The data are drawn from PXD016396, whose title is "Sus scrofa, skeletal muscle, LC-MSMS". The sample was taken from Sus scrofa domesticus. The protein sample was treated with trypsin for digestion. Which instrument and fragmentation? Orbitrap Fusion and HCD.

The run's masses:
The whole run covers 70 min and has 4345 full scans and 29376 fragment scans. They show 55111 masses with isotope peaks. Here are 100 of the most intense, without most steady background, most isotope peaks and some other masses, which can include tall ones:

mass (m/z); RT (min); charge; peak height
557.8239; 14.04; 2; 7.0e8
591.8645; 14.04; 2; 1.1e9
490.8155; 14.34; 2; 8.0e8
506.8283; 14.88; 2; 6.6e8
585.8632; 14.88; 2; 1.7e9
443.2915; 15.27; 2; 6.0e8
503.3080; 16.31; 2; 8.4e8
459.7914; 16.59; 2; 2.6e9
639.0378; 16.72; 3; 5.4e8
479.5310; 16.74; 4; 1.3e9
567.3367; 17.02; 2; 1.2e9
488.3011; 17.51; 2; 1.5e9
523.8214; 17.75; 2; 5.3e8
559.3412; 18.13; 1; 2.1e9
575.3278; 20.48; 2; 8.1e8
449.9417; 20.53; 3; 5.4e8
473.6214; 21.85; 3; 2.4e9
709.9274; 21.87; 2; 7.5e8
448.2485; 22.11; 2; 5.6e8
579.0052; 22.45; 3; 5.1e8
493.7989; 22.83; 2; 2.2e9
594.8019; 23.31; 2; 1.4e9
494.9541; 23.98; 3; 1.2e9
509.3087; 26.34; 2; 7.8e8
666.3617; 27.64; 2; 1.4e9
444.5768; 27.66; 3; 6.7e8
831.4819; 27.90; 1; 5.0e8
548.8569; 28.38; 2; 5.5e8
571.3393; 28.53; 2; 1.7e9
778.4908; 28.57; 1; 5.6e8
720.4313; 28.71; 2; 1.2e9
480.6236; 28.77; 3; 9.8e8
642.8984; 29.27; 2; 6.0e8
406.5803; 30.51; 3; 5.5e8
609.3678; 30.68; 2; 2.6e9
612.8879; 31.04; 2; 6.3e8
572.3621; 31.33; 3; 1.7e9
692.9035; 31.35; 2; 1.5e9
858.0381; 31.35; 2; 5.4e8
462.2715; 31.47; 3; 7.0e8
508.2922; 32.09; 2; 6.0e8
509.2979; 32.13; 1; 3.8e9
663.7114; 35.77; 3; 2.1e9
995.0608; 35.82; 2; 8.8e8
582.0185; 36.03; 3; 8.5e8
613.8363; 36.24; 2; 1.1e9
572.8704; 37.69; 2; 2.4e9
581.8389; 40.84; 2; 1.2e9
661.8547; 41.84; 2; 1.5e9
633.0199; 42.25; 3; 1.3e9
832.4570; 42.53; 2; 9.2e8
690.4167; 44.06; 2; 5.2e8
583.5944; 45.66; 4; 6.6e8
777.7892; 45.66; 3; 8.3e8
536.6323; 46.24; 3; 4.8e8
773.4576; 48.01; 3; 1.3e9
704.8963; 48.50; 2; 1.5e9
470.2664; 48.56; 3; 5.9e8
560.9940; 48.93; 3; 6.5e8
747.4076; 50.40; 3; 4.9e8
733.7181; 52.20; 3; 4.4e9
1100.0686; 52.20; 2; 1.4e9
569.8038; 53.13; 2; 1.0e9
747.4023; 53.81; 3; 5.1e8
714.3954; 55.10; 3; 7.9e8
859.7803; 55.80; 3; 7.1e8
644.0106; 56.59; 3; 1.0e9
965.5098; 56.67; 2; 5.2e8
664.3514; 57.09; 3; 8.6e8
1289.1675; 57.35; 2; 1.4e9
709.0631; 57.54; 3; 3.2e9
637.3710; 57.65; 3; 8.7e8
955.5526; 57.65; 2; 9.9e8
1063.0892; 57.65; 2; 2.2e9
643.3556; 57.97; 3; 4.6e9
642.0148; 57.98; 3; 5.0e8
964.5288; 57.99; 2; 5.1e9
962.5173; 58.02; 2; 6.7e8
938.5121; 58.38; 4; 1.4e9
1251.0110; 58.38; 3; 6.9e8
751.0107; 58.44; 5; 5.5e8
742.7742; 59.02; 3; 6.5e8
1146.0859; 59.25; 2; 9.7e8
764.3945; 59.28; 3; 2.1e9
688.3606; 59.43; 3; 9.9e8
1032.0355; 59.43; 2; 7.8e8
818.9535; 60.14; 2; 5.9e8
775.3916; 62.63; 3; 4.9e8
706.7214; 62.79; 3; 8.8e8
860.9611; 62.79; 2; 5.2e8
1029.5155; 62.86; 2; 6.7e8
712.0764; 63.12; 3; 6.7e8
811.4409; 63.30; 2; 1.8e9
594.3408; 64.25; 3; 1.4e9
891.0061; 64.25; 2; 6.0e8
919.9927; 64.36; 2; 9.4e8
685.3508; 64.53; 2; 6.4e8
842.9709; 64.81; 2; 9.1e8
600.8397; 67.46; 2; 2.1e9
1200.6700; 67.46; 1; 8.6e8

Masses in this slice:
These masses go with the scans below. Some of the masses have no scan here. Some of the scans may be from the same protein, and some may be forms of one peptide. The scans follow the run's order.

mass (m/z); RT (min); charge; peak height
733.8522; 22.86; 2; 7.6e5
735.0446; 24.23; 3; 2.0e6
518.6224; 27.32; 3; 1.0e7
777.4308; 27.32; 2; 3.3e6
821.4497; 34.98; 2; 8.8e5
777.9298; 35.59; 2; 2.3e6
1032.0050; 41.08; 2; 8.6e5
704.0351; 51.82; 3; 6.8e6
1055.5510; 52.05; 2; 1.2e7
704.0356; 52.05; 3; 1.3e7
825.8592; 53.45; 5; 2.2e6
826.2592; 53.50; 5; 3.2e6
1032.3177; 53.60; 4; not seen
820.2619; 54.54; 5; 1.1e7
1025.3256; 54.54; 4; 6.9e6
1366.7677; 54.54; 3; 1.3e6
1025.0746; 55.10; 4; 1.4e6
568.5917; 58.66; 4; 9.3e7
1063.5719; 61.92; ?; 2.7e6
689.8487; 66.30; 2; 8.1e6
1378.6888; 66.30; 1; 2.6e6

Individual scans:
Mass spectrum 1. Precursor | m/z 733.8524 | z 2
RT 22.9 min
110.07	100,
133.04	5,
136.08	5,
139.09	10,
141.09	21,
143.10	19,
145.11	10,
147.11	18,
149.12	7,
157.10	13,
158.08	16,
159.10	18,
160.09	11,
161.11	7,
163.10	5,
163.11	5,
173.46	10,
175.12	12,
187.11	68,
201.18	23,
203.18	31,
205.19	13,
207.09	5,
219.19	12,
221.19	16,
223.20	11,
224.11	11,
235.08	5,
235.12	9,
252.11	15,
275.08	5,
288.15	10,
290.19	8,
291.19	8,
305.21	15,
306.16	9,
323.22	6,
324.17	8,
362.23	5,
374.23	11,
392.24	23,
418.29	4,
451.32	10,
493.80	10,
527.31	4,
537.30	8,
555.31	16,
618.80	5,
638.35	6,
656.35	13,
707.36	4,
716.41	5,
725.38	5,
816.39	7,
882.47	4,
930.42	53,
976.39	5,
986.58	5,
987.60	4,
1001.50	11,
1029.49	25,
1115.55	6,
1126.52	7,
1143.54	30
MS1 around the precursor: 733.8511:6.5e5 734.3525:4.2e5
Peptide: (+304.21)-SYTC(+57.02)NVNHPA 99%
Protein: IgG heavy chain (IGHG, L8B157)
Peaks accounted for:
imm(H) 110.07
imm(C(cam)) 133.04
imm(Y) 136.08
y2 187.11
int(NH-CO) 224.11
int(HP) 235.12
int(NH) 252.11
int(C(+57.02)N) 275.08
y3-H2O 306.16
y3 324.17
b1 392.24
a2 527.31
b2-H2O 537.30
b2 555.31
b3-H2O 638.35
b3 656.35
b4 816.39
b5 930.42
a6 1001.50
b6 1029.49
b7-NH3 1126.52
b7 1143.54

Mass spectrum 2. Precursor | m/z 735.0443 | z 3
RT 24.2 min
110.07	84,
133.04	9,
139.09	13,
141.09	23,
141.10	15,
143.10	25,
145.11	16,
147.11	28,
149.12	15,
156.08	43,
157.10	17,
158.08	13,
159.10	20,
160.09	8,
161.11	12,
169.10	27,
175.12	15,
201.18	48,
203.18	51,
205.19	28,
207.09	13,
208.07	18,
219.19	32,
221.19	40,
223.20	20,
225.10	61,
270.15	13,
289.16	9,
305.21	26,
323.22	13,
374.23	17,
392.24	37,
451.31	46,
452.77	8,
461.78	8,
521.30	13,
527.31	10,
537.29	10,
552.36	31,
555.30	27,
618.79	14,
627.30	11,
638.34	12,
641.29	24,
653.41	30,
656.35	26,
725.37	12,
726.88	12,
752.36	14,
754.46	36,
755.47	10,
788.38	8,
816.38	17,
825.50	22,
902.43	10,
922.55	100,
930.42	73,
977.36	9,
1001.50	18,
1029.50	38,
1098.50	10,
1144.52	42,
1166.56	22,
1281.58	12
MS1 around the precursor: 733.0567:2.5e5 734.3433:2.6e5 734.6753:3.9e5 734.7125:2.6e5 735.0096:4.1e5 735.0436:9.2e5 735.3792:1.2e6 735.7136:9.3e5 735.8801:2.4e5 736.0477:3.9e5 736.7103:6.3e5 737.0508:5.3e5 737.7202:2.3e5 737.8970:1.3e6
Relative to scan 1, the neutral mass is about 736.42 Da heavier. Recurring here: scan 1's b1, b2, b3, b4, b5 and b6.
Peptide: (+304.21)-SYTC(+57.02)NVN(+0.98)HPATTTK(+304.21) 99%
Protein: IgG heavy chain (IGHG, L8B157)
Peaks accounted for:
imm(H) 110.07
imm(C(cam)) 133.04
int(PA-CO) 141.10
int(PA) 169.10
int(PAT) 270.15
b1 392.24
y1 451.31
y6-H2O^2 452.77
y6^2 461.78
y7-H2O^2 521.30
a2 527.31
b2-H2O 537.29
y2 552.36
b2 555.30
b3-H2O 638.34
b8^2 641.29
y3 653.41
b3 656.35
y4 754.46
b4 816.38
y5 825.50
a5 902.43
y6 922.55
b5 930.42
a6 1001.50
b6 1029.50
b7 1144.52
b8 1281.58

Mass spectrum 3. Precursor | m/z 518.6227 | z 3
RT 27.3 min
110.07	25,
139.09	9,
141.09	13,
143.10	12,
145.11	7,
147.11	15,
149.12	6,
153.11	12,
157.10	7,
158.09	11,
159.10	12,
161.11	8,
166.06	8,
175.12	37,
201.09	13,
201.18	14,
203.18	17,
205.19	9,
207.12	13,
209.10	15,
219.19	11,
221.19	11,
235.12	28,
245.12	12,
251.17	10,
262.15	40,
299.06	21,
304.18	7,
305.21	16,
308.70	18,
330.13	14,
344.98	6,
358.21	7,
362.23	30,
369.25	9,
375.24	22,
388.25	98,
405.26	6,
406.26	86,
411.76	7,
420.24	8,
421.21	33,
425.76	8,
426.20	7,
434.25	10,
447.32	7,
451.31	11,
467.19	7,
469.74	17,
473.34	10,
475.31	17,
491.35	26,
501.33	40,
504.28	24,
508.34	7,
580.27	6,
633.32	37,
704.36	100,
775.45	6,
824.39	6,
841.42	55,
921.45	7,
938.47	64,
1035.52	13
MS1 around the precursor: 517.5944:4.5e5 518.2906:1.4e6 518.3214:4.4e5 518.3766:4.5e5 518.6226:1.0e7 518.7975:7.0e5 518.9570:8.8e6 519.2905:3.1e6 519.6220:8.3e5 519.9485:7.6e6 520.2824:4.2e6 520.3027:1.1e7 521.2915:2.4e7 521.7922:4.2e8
Peptide: (+304.21)-TLPPHAEELSR 99%
Protein: IgG heavy chain (IGHG, L8B157)
Peaks accounted for:
imm(H) 110.07
y1-NH3 158.09
y1 175.12
int(AE) 201.09
int(PH-CO) 207.12
int(HA) 209.10
int(PH) 235.12
y2-NH3 245.12
y2 262.15
int(AEE) 330.13
y3-NH3 358.21
y3 375.24
b1 406.26
y7^2 421.21
b5^2 425.76
int(HAEE) 467.19
y8^2 469.74
a2 491.35
b2-H2O 501.33
y4 504.28
y5 633.32
y6 704.36
y7-NH3 824.39
y7 841.42
y8-NH3 921.45
y8 938.47
y9 1035.52

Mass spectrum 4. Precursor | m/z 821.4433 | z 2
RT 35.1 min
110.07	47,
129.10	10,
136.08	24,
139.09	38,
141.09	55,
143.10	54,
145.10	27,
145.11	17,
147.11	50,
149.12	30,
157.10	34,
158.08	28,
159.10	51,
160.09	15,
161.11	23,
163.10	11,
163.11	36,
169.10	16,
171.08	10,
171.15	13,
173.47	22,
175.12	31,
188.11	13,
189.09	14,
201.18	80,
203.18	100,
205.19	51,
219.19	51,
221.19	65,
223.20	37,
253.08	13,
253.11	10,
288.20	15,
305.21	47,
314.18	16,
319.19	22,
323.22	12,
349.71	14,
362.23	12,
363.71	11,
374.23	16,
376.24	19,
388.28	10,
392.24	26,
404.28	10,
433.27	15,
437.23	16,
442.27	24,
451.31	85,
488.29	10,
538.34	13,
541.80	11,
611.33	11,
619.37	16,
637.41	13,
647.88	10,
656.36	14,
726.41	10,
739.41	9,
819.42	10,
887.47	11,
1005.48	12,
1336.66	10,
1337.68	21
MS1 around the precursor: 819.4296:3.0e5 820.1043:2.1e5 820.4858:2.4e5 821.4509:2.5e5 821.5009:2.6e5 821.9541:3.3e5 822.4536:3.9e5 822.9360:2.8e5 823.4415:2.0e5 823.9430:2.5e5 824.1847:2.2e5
Peptide: (+304.21)-STYYADSVK(+304.21) 55%
Protein: IgG heavy chain (IGHG, L8B157), if the peptide is right
Peaks accounted for:
imm(Y) 136.08
b1 392.24
y1 451.31
y3 637.41
b3 656.36
b4 819.42
b6 1005.48

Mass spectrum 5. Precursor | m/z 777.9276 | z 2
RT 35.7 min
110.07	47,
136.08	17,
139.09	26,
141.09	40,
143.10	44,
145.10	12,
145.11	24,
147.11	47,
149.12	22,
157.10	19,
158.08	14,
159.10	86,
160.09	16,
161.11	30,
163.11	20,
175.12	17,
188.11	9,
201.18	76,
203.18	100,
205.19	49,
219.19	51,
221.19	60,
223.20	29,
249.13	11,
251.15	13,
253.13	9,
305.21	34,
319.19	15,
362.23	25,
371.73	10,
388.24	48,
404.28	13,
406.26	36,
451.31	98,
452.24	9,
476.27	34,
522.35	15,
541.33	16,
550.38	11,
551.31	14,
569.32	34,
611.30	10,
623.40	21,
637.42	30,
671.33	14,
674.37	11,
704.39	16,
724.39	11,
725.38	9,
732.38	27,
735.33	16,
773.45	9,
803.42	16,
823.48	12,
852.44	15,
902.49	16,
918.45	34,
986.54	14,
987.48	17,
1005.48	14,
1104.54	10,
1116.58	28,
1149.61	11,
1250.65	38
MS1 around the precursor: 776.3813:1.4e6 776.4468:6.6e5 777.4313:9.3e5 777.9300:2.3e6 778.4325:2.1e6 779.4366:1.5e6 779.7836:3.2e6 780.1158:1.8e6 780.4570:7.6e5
Peptide: (+304.21)-TYYADSVK(+304.21) 99%
Protein: IgG heavy chain (IGHG, L8B157)
Peaks accounted for:
imm(Y) 136.08
b1 406.26
y1 451.31
a2 541.33
y2 550.38
b2-H2O 551.31
b2 569.32
y3 637.42
a3 704.39
b3 732.38
b4 803.42
y5 823.48
b5 918.45
y6 986.54
b6-H2O 987.48
b6 1005.48
b7 1104.54
y7 1149.61

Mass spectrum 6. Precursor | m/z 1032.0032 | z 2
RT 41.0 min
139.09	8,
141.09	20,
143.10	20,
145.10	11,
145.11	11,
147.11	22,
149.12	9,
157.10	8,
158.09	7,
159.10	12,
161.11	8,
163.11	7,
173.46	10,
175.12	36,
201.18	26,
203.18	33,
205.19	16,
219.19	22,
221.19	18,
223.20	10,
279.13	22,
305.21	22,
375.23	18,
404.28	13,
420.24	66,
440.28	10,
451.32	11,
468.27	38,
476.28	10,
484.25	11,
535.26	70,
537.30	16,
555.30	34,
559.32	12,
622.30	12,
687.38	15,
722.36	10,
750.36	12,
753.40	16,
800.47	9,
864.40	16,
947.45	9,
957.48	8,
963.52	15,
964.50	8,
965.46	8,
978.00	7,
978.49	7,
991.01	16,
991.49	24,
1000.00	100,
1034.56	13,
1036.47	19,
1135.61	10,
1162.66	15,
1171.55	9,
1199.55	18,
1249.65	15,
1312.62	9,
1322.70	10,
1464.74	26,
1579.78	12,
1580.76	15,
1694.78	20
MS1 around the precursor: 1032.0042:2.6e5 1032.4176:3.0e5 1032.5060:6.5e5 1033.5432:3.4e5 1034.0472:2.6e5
Peptide: (+304.21)-DDSQNTAYLQM(+15.99)TSLR 99%
Protein: a variant or close relative of IgG heavy chain (IGHG, L8B157)
Peaks accounted for:
y1-NH3 158.09
y1 175.12
y3 375.23
b1 420.24
y4 476.28
b2 535.26
y5-CH4SO 559.32
b3 622.30
y6-CH4SO 687.38
a4 722.36
b4 750.36
b5 864.40
b6-H2O 947.45
b6 965.46
prec-CH4SO^2 1000.00
y9-CH4SO 1034.56
b7 1036.47
y10-CH4SO 1135.61
a8 1171.55
b8 1199.55
y11-CH4SO 1249.65
b9 1312.62
y13-CH4SO 1464.74
y14-CH4SO 1579.78

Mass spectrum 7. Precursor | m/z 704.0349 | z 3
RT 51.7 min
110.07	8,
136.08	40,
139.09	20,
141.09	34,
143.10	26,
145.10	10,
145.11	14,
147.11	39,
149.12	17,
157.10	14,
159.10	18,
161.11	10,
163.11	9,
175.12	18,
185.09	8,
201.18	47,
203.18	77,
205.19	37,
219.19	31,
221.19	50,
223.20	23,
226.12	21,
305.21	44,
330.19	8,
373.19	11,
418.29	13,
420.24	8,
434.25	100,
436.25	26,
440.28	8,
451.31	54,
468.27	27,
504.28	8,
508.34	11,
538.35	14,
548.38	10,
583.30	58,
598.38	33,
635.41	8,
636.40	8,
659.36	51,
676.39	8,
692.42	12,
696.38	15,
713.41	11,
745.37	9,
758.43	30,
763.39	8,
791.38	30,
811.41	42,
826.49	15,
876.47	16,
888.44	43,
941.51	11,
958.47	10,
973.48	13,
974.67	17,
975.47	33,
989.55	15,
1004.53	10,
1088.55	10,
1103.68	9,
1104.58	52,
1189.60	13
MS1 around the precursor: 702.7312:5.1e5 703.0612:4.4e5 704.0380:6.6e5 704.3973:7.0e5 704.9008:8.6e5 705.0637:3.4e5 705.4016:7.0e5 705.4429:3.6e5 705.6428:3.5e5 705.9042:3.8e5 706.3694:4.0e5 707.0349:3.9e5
Peptide: (+304.21)-EPQVYTLSPSAEELSR 99%
Protein: a variant or close relative of IgG heavy chain (IGHG, L8B157)
Peaks accounted for:
imm(Y) 136.08
y1 175.12
b1 434.25
y4 504.28
b3 659.36
b4 758.43
y7 791.38
y8 888.44
y9-NH3 958.47
y9 975.47
b6-H2O 1004.53
y10 1088.55
y11 1189.60

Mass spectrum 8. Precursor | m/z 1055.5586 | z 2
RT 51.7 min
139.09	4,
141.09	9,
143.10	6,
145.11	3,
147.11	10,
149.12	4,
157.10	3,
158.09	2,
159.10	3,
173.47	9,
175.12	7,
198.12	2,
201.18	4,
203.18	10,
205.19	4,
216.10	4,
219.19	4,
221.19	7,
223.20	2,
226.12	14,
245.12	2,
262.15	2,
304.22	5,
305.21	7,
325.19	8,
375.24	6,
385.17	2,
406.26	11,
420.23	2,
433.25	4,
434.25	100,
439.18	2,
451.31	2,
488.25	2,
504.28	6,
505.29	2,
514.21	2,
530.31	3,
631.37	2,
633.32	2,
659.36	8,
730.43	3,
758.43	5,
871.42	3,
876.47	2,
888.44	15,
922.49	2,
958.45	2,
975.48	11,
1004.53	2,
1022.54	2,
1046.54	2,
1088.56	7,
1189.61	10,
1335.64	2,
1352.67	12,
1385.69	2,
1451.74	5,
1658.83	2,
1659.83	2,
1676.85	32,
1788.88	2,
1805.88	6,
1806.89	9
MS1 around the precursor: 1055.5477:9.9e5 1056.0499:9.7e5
Same neutral mass as scan 7, in a different charge state and at about the same time. The peaks in common include that scan's b3, b4, y1, y4, y8, y9, y10 and y11.
Peptide: (+304.21)-EPQVYTLSPSAEELSR 90%
Protein: a variant or close relative of IgG heavy chain (IGHG, L8B157)
Peaks accounted for:
y1-NH3 158.09
y1 175.12
int(PQ-CO) 198.12
int(PQ) 226.12
y2-NH3 245.12
y2 262.15
int(PQV) 325.19
y3 375.24
int(PSAE) 385.17
a1 406.26
b1 434.25
int(PQVY) 488.25
y4 504.28
int(PSAEE) 514.21
a3 631.37
y5 633.32
b3 659.36
b4 758.43
y8-NH3 871.42
y8 888.44
y9-NH3 958.45
y9 975.48
b6-H2O 1004.53
b6 1022.54
prec-H2O^2 1046.54
y10 1088.56
y11 1189.61
y12-NH3 1335.64
y12 1352.67
y13 1451.74
y15-H2O 1658.83
y15-NH3 1659.83
y15 1676.85

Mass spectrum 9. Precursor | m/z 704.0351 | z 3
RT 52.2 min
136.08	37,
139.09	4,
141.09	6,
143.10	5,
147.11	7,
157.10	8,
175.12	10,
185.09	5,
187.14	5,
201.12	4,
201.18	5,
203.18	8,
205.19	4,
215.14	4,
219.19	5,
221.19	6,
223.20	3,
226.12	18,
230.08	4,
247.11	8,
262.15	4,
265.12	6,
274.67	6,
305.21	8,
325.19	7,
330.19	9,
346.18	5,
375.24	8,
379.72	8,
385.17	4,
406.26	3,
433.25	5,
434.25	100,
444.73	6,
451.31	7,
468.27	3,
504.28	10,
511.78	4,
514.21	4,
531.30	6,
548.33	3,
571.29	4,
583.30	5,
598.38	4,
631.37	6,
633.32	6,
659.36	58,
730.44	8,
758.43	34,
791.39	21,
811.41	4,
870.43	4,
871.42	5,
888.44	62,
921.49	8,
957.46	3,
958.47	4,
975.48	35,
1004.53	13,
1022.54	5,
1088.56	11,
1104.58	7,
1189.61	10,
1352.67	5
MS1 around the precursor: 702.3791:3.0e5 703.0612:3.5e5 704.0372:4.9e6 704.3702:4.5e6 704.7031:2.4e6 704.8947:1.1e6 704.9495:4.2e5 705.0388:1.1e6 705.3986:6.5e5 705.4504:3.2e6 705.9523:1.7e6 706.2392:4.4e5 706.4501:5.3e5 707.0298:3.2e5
Same precursor as scan 7 and at about the same time. Recurring here: scan 7's b4, y1, y4, y7, y8, y9, y10 and y11.
Peptide: (+304.21)-EPQVYTLSPSAEELSR 99%
Protein: a variant or close relative of IgG heavy chain (IGHG, L8B157)
Peaks accounted for:
imm(Y) 136.08
int(SP-CO) 157.10
y1 175.12
int(SP) 185.09
int(TL-CO) 187.14
int(LS) 201.12
int(TL) 215.14
int(PQ) 226.12
int(YT-H2O) 247.11
y2 262.15
int(YT) 265.12
int(PQV) 325.19
y3 375.24
int(PSAE) 385.17
a1 406.26
b1 434.25
y8^2 444.73
y4 504.28
int(PSAEE) 514.21
b2 531.30
a3 631.37
y5 633.32
b3 659.36
a4 730.44
b4 758.43
y7 791.39
y8-H2O 870.43
y8-NH3 871.42
y8 888.44
b5 921.49
y9-H2O 957.46
y9 975.48
b6-H2O 1004.53
b6 1022.54
y10 1088.56
y11 1189.61
y12 1352.67

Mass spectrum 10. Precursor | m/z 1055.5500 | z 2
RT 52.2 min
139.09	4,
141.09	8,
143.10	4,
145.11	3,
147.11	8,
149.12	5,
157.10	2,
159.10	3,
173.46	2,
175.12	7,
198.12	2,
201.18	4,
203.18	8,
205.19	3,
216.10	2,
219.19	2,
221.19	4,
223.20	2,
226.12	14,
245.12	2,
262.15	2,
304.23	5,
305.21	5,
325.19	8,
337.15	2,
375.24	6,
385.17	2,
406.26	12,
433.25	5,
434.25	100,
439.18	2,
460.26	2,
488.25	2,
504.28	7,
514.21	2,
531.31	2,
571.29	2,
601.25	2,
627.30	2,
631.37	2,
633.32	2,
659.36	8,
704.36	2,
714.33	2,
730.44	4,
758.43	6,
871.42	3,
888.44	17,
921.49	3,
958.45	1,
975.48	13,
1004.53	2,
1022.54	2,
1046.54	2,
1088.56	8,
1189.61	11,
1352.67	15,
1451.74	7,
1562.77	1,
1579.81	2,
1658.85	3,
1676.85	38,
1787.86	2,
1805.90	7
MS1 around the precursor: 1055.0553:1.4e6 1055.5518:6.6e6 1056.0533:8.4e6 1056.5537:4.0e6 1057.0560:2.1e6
Same neutral mass as scan 9, in a different charge state and at about the same time. Shared peaks include scan 9's y3, y4, y5, y8, y9, y10, y11 and y12.
Peptide: (+304.21)-EPQVYTLSPSAEELSR 99%
Protein: a variant or close relative of IgG heavy chain (IGHG, L8B157)
Peaks accounted for:
y1 175.12
int(PQ-CO) 198.12
int(PQ) 226.12
y2-NH3 245.12
y2 262.15
int(PQV) 325.19
y3 375.24
int(PSAE) 385.17
a1 406.26
b1 434.25
int(PQVY) 488.25
y4 504.28
int(PSAEE) 514.21
b2 531.31
int(PSAEEL) 627.30
a3 631.37
y5 633.32
b3 659.36
y6 704.36
a4 730.44
b4 758.43
y8-NH3 871.42
y8 888.44
b5 921.49
y9-NH3 958.45
y9 975.48
b6-H2O 1004.53
b6 1022.54
prec-H2O^2 1046.54
y10 1088.56
y11 1189.61
y12 1352.67
y13 1451.74
y14-NH3 1562.77
y14 1579.81
y15-H2O 1658.85
y15 1676.85

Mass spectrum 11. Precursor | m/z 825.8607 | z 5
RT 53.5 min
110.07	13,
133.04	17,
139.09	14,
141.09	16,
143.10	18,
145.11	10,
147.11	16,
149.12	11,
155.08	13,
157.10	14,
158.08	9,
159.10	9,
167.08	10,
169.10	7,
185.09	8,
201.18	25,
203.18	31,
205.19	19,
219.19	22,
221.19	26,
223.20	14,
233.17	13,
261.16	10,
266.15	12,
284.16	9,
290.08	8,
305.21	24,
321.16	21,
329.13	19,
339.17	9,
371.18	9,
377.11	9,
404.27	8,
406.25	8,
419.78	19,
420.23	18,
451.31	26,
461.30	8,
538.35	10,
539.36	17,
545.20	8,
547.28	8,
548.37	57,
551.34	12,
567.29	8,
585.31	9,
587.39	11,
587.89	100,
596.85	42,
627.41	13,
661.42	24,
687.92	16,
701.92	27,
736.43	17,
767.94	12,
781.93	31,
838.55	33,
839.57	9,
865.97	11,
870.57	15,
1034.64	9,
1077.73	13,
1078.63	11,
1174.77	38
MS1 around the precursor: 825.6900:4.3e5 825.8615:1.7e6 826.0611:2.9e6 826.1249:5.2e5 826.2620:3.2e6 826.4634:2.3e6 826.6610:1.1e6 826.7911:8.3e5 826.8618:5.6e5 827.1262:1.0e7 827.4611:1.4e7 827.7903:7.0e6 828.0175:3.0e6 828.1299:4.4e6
Peptide: (+304.21)-TK(+304.21)PPC(+57.02)PIC(+57.02)PAC(+57.02)ESPGPSVFIFPPK(+304.21)PK(+304.21) 90%
Protein: IgG heavy chain (IGHG, L8B157)
Peaks accounted for:
imm(C(cam)) 133.04
int(PG) 155.08
int(PA) 169.10
int(FI-CO) 233.17
int(FI) 261.16
int(PSV-H2O) 266.15
int(PSV) 284.16
int(C(+57.02)E) 290.08
cleaved tag 305.21
int(C(+57.02)PA) 329.13
int(SPGP) 339.17
b1 406.25
b2^2 419.78
y1 451.31
y4^2 539.36
int(PAC(+57.02)ES) 545.20
y2 548.37
y5^2 587.89
b5^2 596.85
int(K(+304.21)PP) 627.41
y6^2 661.42
b7^2 701.92
b8^2 781.93
b2 838.55
b10^2 865.97
y4 1077.73
y5 1174.77

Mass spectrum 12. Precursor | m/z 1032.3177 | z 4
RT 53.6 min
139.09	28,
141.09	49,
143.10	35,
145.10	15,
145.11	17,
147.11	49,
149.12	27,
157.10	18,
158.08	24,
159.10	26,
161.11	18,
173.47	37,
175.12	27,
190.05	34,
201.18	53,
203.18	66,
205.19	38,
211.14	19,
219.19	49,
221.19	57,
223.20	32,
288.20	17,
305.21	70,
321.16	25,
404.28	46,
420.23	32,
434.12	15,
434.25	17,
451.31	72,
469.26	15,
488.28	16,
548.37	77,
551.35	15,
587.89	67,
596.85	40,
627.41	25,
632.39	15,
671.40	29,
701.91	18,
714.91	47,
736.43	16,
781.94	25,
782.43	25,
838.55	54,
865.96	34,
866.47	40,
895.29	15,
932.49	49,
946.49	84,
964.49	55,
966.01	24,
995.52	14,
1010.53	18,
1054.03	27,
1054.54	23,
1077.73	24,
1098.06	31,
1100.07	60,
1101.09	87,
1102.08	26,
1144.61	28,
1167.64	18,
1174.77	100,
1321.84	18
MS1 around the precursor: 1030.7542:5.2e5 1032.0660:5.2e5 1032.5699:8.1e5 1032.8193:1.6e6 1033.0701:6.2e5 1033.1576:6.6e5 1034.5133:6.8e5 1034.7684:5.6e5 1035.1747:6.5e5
Peptide: (+304.21)-TK(+304.21)PPC(+57.02)PIC(+57.02)PAC(+57.02)ESPGPSVFIFPPK(+304.21)PK(+304.21) via the M+1 peak 90%
Protein: IgG heavy chain (IGHG, L8B157)
Peaks accounted for:
y1 451.31
y2 548.37
y5^2 587.89
b5^2 596.85
int(K(+304.21)PP) 627.41
b7^2 701.91
b8^2 781.94
b2 838.55
b13^2 1054.03
y4 1077.73
y5 1174.77
y6 1321.84

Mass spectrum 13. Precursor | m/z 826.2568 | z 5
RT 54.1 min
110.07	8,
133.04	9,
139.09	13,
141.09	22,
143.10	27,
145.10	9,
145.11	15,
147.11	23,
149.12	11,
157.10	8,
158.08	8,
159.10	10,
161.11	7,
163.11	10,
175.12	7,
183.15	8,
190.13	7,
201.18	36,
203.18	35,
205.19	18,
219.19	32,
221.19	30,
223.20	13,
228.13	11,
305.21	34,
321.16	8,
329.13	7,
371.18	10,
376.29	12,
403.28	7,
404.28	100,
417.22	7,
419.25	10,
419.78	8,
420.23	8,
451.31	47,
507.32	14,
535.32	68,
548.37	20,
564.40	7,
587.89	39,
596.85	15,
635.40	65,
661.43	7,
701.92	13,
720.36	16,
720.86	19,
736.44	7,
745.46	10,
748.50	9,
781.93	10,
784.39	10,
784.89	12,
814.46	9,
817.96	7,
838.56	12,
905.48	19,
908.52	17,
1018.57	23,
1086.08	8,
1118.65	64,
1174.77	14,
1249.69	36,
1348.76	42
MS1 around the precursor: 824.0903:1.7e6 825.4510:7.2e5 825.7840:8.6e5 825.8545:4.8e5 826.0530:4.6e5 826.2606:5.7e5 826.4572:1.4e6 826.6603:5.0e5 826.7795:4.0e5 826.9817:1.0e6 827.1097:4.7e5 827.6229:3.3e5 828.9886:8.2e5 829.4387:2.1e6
Peptide: (+304.21)-TK(+304.21)PPC(+57.02)PIC(+57.02)PAC(+57.02)ESPGPSVFIFPPK(+304.21)PK(+304.21) via the M+2 peak 90%
Protein: IgG heavy chain (IGHG, L8B157)
Peaks accounted for:
imm(C(cam)) 133.04
cleaved tag 305.21
b2^2 419.78
y1 451.31
y2 548.37
y5^2 587.89
b5^2 596.85
y6^2 661.43
b7^2 701.92
b8^2 781.93
b2 838.56
y5 1174.77

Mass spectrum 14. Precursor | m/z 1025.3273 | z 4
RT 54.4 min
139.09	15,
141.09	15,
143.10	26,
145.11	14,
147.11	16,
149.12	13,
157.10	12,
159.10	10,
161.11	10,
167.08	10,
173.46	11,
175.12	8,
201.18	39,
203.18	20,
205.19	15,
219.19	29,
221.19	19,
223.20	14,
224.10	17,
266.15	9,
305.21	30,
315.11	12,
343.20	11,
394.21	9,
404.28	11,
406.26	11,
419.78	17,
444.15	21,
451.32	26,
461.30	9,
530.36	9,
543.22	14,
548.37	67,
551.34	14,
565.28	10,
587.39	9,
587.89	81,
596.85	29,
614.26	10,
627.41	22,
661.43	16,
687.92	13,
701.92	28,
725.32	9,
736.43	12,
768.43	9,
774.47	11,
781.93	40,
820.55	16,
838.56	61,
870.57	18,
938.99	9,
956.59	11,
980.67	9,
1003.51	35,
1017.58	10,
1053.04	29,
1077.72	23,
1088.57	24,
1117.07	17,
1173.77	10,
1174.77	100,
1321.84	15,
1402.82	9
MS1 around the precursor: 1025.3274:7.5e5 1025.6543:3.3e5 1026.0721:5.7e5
Peptide: (+304.21)-TK(+304.21)PPC(+57.02)PIC(+57.02)PGC(+57.02)EVAGPSVFIFPPK(+304.21)PK(+304.21) via the M+1 peak 99%
Protein: a variant or close relative of IgG heavy chain (IGHG, L8B157)
Peaks accounted for:
cleaved tag 305.21
int(C(+57.02)PG) 315.11
b1 406.26
b2^2 419.78
int(PGC(+57.02)E) 444.15
y1 451.32
y2-H2O 530.36
int(PGC(+57.02)EV) 543.22
y2 548.37
int(PPC(+57.02)PI) 565.28
y5^2 587.89
b5^2 596.85
int(PGC(+57.02)EVA) 614.26
int(K(+304.21)PP) 627.41
y6^2 661.43
b7^2 701.92
b8^2 781.93
b2-H2O 820.55
b2 838.56
b11^2 938.99
y3 980.67
b12^2 1003.51
b13^2 1053.04
y4 1077.72
b14^2 1088.57
b15^2 1117.07
y5 1174.77
y6 1321.84
b7 1402.82

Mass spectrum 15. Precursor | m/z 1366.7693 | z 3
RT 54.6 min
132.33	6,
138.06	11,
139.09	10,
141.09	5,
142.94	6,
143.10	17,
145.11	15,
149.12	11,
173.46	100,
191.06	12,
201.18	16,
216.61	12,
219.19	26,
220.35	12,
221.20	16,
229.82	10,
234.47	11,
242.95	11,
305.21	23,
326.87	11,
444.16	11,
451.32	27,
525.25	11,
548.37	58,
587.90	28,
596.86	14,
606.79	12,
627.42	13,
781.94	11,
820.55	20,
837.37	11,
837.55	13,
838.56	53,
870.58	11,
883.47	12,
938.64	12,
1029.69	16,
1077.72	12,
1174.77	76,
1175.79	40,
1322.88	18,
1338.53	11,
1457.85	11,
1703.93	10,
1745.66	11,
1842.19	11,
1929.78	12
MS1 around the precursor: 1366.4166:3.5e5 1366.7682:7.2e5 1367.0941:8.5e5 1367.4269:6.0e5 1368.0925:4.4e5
Peptide: (+304.21)-TK(+304.21)PPC(+57.02)PIC(+57.02)PGC(+57.02)EVAGPSVFIFPPK(+304.21)PK(+304.21) via the M+1 peak 90%
Protein: a variant or close relative of IgG heavy chain (IGHG, L8B157)
Peaks accounted for:
cleaved tag 305.21
y1 451.32
y2 548.37
y5^2 587.90
b5^2 596.86
b8^2 781.94
b2-H2O 820.55
b2 838.56
y4 1077.72
y5 1174.77

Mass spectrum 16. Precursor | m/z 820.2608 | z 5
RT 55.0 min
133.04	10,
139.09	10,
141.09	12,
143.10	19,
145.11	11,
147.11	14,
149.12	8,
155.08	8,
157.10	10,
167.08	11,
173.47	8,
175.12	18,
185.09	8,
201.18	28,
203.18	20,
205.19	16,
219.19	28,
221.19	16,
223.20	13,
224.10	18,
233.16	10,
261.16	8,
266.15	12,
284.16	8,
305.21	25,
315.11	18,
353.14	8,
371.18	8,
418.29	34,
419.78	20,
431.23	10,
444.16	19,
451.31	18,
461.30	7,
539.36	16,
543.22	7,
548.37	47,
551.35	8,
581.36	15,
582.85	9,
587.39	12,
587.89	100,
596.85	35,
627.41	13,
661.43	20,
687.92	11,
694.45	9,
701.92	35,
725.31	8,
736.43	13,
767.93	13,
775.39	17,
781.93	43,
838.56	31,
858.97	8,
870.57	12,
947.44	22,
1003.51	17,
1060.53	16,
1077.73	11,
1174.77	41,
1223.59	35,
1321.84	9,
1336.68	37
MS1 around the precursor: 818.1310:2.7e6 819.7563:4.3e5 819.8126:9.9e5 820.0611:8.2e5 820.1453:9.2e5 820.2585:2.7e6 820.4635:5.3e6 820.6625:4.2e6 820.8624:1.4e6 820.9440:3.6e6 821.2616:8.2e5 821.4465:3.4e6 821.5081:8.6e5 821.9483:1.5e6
Peptide: (+304.21)-TK(+304.21)PPC(+57.02)PIC(+57.02)PGC(+57.02)EVAGPSVFIFPPK(+304.21)PK(+304.21) 90%
Protein: a variant or close relative of IgG heavy chain (IGHG, L8B157)
Peaks accounted for:
imm(C(cam)) 133.04
int(PSV-H2O) 266.15
int(PSV) 284.16
int(C(+57.02)PG) 315.11
int(C(+57.02)PI) 371.18
b2^2 419.78
int(PSVF) 431.23
int(PGC(+57.02)E) 444.16
y1 451.31
y4^2 539.36
int(PGC(+57.02)EV) 543.22
y2 548.37
y5^2 587.89
b5^2 596.85
int(K(+304.21)PP) 627.41
y6^2 661.43
b7^2 701.92
int(PPC(+57.02)PIC(+57.02)) 725.31
b8^2 781.93
b2 838.56
b10^2 858.97
b12^2 1003.51
y5 1174.77
y6 1321.84

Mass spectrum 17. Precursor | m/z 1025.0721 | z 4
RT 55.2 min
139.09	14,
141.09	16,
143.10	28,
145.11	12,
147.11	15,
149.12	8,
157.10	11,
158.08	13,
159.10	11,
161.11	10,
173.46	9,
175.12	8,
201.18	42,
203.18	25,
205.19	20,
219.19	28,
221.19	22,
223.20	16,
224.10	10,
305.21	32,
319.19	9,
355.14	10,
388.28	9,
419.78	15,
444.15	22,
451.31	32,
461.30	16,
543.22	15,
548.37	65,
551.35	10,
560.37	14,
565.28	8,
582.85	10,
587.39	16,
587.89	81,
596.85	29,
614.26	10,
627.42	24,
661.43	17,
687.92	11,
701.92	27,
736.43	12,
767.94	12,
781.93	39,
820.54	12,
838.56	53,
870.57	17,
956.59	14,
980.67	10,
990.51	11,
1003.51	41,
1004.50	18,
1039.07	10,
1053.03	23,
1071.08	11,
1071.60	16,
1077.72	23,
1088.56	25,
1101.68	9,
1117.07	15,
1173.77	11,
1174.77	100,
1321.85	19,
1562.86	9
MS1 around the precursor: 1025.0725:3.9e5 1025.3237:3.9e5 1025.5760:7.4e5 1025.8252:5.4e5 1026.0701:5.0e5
Same neutral mass as scan 16, in a different charge state and at about the same time. Recurring here: scan 16's b8^2, b12^2, y1, y2, y5, y5^2, y6 and y6^2.
Peptide: (+304.21)-TK(+304.21)PPC(+57.02)PIC(+57.02)PGC(+57.02)EVAGPSVFIFPPK(+304.21)PK(+304.21) 99%
Protein: a variant or close relative of IgG heavy chain (IGHG, L8B157)
Peaks accounted for:
cleaved tag 305.21
int(PPC(+57.02)) 355.14
b2^2 419.78
int(PGC(+57.02)E) 444.15
y1 451.31
int(PGC(+57.02)EV) 543.22
y2 548.37
int(PPC(+57.02)PI) 565.28
y5^2 587.89
b5^2 596.85
int(PGC(+57.02)EVA) 614.26
y6^2 661.43
b7^2 701.92
b8^2 781.93
b2-H2O 820.54
b2 838.56
y3 980.67
b12^2 1003.51
b13^2 1053.03
y4 1077.72
b14^2 1088.56
b15^2 1117.07
y5 1174.77
y6 1321.85
b8 1562.86

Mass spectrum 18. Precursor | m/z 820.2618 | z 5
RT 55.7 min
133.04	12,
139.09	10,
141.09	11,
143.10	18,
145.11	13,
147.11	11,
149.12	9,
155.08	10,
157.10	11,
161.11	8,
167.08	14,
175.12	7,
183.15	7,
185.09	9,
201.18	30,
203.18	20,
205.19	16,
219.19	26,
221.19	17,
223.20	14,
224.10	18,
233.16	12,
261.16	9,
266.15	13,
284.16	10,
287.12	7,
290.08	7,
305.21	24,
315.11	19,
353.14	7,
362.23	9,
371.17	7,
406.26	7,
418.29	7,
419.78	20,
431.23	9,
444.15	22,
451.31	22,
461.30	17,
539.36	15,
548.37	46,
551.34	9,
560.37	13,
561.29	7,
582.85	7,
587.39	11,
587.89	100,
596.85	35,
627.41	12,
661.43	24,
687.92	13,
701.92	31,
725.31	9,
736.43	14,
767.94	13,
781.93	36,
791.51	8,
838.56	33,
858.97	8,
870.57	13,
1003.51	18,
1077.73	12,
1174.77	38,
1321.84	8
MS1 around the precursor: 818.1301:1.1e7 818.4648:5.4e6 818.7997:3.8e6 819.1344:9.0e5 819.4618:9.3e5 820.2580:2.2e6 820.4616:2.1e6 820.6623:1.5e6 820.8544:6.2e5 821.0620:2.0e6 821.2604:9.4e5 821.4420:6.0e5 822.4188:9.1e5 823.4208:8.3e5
Same precursor as scan 16. Recurring here: scan 16's b12^2, y1, y2, y4^2, y5, y5^2, y6 and y6^2.
Peptide: (+304.21)-TK(+304.21)PPC(+57.02)PIC(+57.02)PGC(+57.02)EVAGPSVFIFPPK(+304.21)PK(+304.21) 99%
Protein: a variant or close relative of IgG heavy chain (IGHG, L8B157)
Peaks accounted for:
imm(C(cam)) 133.04
int(PG) 155.08
int(PS-CO) 157.10
int(PS-H2O) 167.08
int(PS) 185.09
int(FI-CO) 233.16
int(FI) 261.16
int(PSV-H2O) 266.15
int(PSV) 284.16
int(C(+57.02)E) 290.08
int(C(+57.02)PG) 315.11
int(C(+57.02)PI) 371.17
b1 406.26
b2^2 419.78
int(PSVF) 431.23
int(PGC(+57.02)E) 444.15
y1 451.31
y4^2 539.36
y2 548.37
y5^2 587.89
b5^2 596.85
int(K(+304.21)PP) 627.41
y6^2 661.43
b7^2 701.92
int(PPC(+57.02)PIC(+57.02)) 725.31
b8^2 781.93
y8^2 791.51
b2 838.56
b10^2 858.97
b12^2 1003.51
y5 1174.77
y6 1321.84

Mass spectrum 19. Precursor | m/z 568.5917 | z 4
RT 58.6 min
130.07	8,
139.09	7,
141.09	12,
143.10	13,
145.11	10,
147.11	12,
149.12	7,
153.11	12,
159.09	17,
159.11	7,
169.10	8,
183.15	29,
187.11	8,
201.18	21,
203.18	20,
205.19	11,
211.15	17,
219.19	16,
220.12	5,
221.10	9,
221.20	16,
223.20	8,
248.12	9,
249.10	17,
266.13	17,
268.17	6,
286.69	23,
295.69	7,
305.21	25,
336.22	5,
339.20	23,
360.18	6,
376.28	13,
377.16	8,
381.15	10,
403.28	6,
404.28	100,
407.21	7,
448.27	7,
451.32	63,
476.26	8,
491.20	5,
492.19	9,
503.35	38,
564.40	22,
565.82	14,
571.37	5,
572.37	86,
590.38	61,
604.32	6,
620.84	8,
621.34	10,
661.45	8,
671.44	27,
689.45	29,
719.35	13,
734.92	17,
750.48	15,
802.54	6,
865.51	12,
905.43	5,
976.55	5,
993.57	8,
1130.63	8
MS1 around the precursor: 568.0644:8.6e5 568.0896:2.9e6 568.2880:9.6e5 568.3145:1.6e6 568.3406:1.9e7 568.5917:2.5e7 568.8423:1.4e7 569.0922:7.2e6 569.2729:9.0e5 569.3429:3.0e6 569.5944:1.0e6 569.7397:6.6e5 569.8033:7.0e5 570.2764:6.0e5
Peptide: unidentified

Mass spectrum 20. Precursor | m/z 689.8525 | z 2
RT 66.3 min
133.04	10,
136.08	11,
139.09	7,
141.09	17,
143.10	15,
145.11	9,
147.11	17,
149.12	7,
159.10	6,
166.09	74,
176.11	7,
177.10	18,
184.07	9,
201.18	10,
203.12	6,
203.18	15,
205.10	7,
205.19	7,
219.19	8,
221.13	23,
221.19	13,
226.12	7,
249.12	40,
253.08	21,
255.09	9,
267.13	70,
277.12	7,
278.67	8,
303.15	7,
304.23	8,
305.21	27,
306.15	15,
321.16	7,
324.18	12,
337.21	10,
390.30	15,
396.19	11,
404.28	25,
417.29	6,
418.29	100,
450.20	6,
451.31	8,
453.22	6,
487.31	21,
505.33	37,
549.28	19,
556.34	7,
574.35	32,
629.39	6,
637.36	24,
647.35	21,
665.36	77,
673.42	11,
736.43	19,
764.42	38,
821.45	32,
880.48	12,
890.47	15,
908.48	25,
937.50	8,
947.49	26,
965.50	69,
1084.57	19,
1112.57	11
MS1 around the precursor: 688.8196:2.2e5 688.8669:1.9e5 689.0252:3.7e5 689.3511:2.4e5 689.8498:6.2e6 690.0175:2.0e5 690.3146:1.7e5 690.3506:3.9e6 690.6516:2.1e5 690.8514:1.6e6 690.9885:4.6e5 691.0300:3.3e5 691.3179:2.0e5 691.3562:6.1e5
Peptide: (+304.21)-LSC(+57.02)VGSGFTF 99%
Protein: a variant or close relative of IgG heavy chain (IGHG, L8B157)
Peaks accounted for:
imm(C(cam)) 133.04
y1 166.09
int(GF-CO) 177.10
int(GF) 205.10
y2-H2O 249.12
y2 267.13
int(GFT) 306.15
a1 390.30
y3-H2O 396.19
b1 418.29
y4-H2O 453.22
b2-H2O 487.31
b2 505.33
a3 637.36
b3-H2O 647.35
b3 665.36
a4 736.43
b4 764.42
b5 821.45
a6 880.48
b6-H2O 890.47
b6 908.48
a7 937.50
b7-H2O 947.49
b7 965.50
a8 1084.57
b8 1112.57

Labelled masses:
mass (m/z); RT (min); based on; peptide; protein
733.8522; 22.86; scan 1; (+304.21)-SYTC(+57.02)NVNHPA; IGHG
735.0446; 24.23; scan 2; (+304.21)-SYTC(+57.02)NVN(+0.98)HPATTTK(+304.21); IGHG
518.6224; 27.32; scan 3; (+304.21)-TLPPHAEELSR; IGHG
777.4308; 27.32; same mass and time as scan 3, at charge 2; (+304.21)-TLPPHAEELSR; IGHG
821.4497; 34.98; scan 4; (+304.21)-STYYADSVK(+304.21) (uncertain); IGHG, if the peptide is right
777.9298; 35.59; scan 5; (+304.21)-TYYADSVK(+304.21); IGHG
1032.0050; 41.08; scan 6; (+304.21)-DDSQNTAYLQM(+15.99)TSLR; a variant or close relative of IGHG
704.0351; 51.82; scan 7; (+304.21)-EPQVYTLSPSAEELSR; a variant or close relative of IGHG
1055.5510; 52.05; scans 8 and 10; (+304.21)-EPQVYTLSPSAEELSR; a variant or close relative of IGHG
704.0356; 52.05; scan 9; (+304.21)-EPQVYTLSPSAEELSR; a variant or close relative of IGHG
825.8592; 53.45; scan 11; (+304.21)-TK(+304.21)PPC(+57.02)PIC(+57.02)PAC(+57.02)ESPGPSVFIFPPK(+304.21)PK(+304.21); IGHG
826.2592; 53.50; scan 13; (+304.21)-TK(+304.21)PPC(+57.02)PIC(+57.02)PAC(+57.02)ESPGPSVFIFPPK(+304.21)PK(+304.21) via the M+2 peak; IGHG
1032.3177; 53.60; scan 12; (+304.21)-TK(+304.21)PPC(+57.02)PIC(+57.02)PAC(+57.02)ESPGPSVFIFPPK(+304.21)PK(+304.21) via the M+1 peak; IGHG
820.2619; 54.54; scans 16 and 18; (+304.21)-TK(+304.21)PPC(+57.02)PIC(+57.02)PGC(+57.02)EVAGPSVFIFPPK(+304.21)PK(+304.21); a variant or close relative of IGHG
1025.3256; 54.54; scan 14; (+304.21)-TK(+304.21)PPC(+57.02)PIC(+57.02)PGC(+57.02)EVAGPSVFIFPPK(+304.21)PK(+304.21) via the M+1 peak; a variant or close relative of IGHG
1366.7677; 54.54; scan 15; (+304.21)-TK(+304.21)PPC(+57.02)PIC(+57.02)PGC(+57.02)EVAGPSVFIFPPK(+304.21)PK(+304.21) via the M+1 peak; a variant or close relative of IGHG
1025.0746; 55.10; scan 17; (+304.21)-TK(+304.21)PPC(+57.02)PIC(+57.02)PGC(+57.02)EVAGPSVFIFPPK(+304.21)PK(+304.21); a variant or close relative of IGHG
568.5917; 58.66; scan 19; unknown; -
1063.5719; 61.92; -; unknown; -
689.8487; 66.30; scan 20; (+304.21)-LSC(+57.02)VGSGFTF; a variant or close relative of IGHG
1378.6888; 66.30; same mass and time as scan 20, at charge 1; (+304.21)-LSC(+57.02)VGSGFTF; a variant or close relative of IGHG

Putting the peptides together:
- Scans 1, 2, 3, 5, 6, 7, 8, 9, 10, 11, 12, 13, 14, 15, 16, 17, 18 and 20: 9 peptides of IgG heavy chain (IGHG, L8B157) or of its close relatives. Scan 4 may belong here too.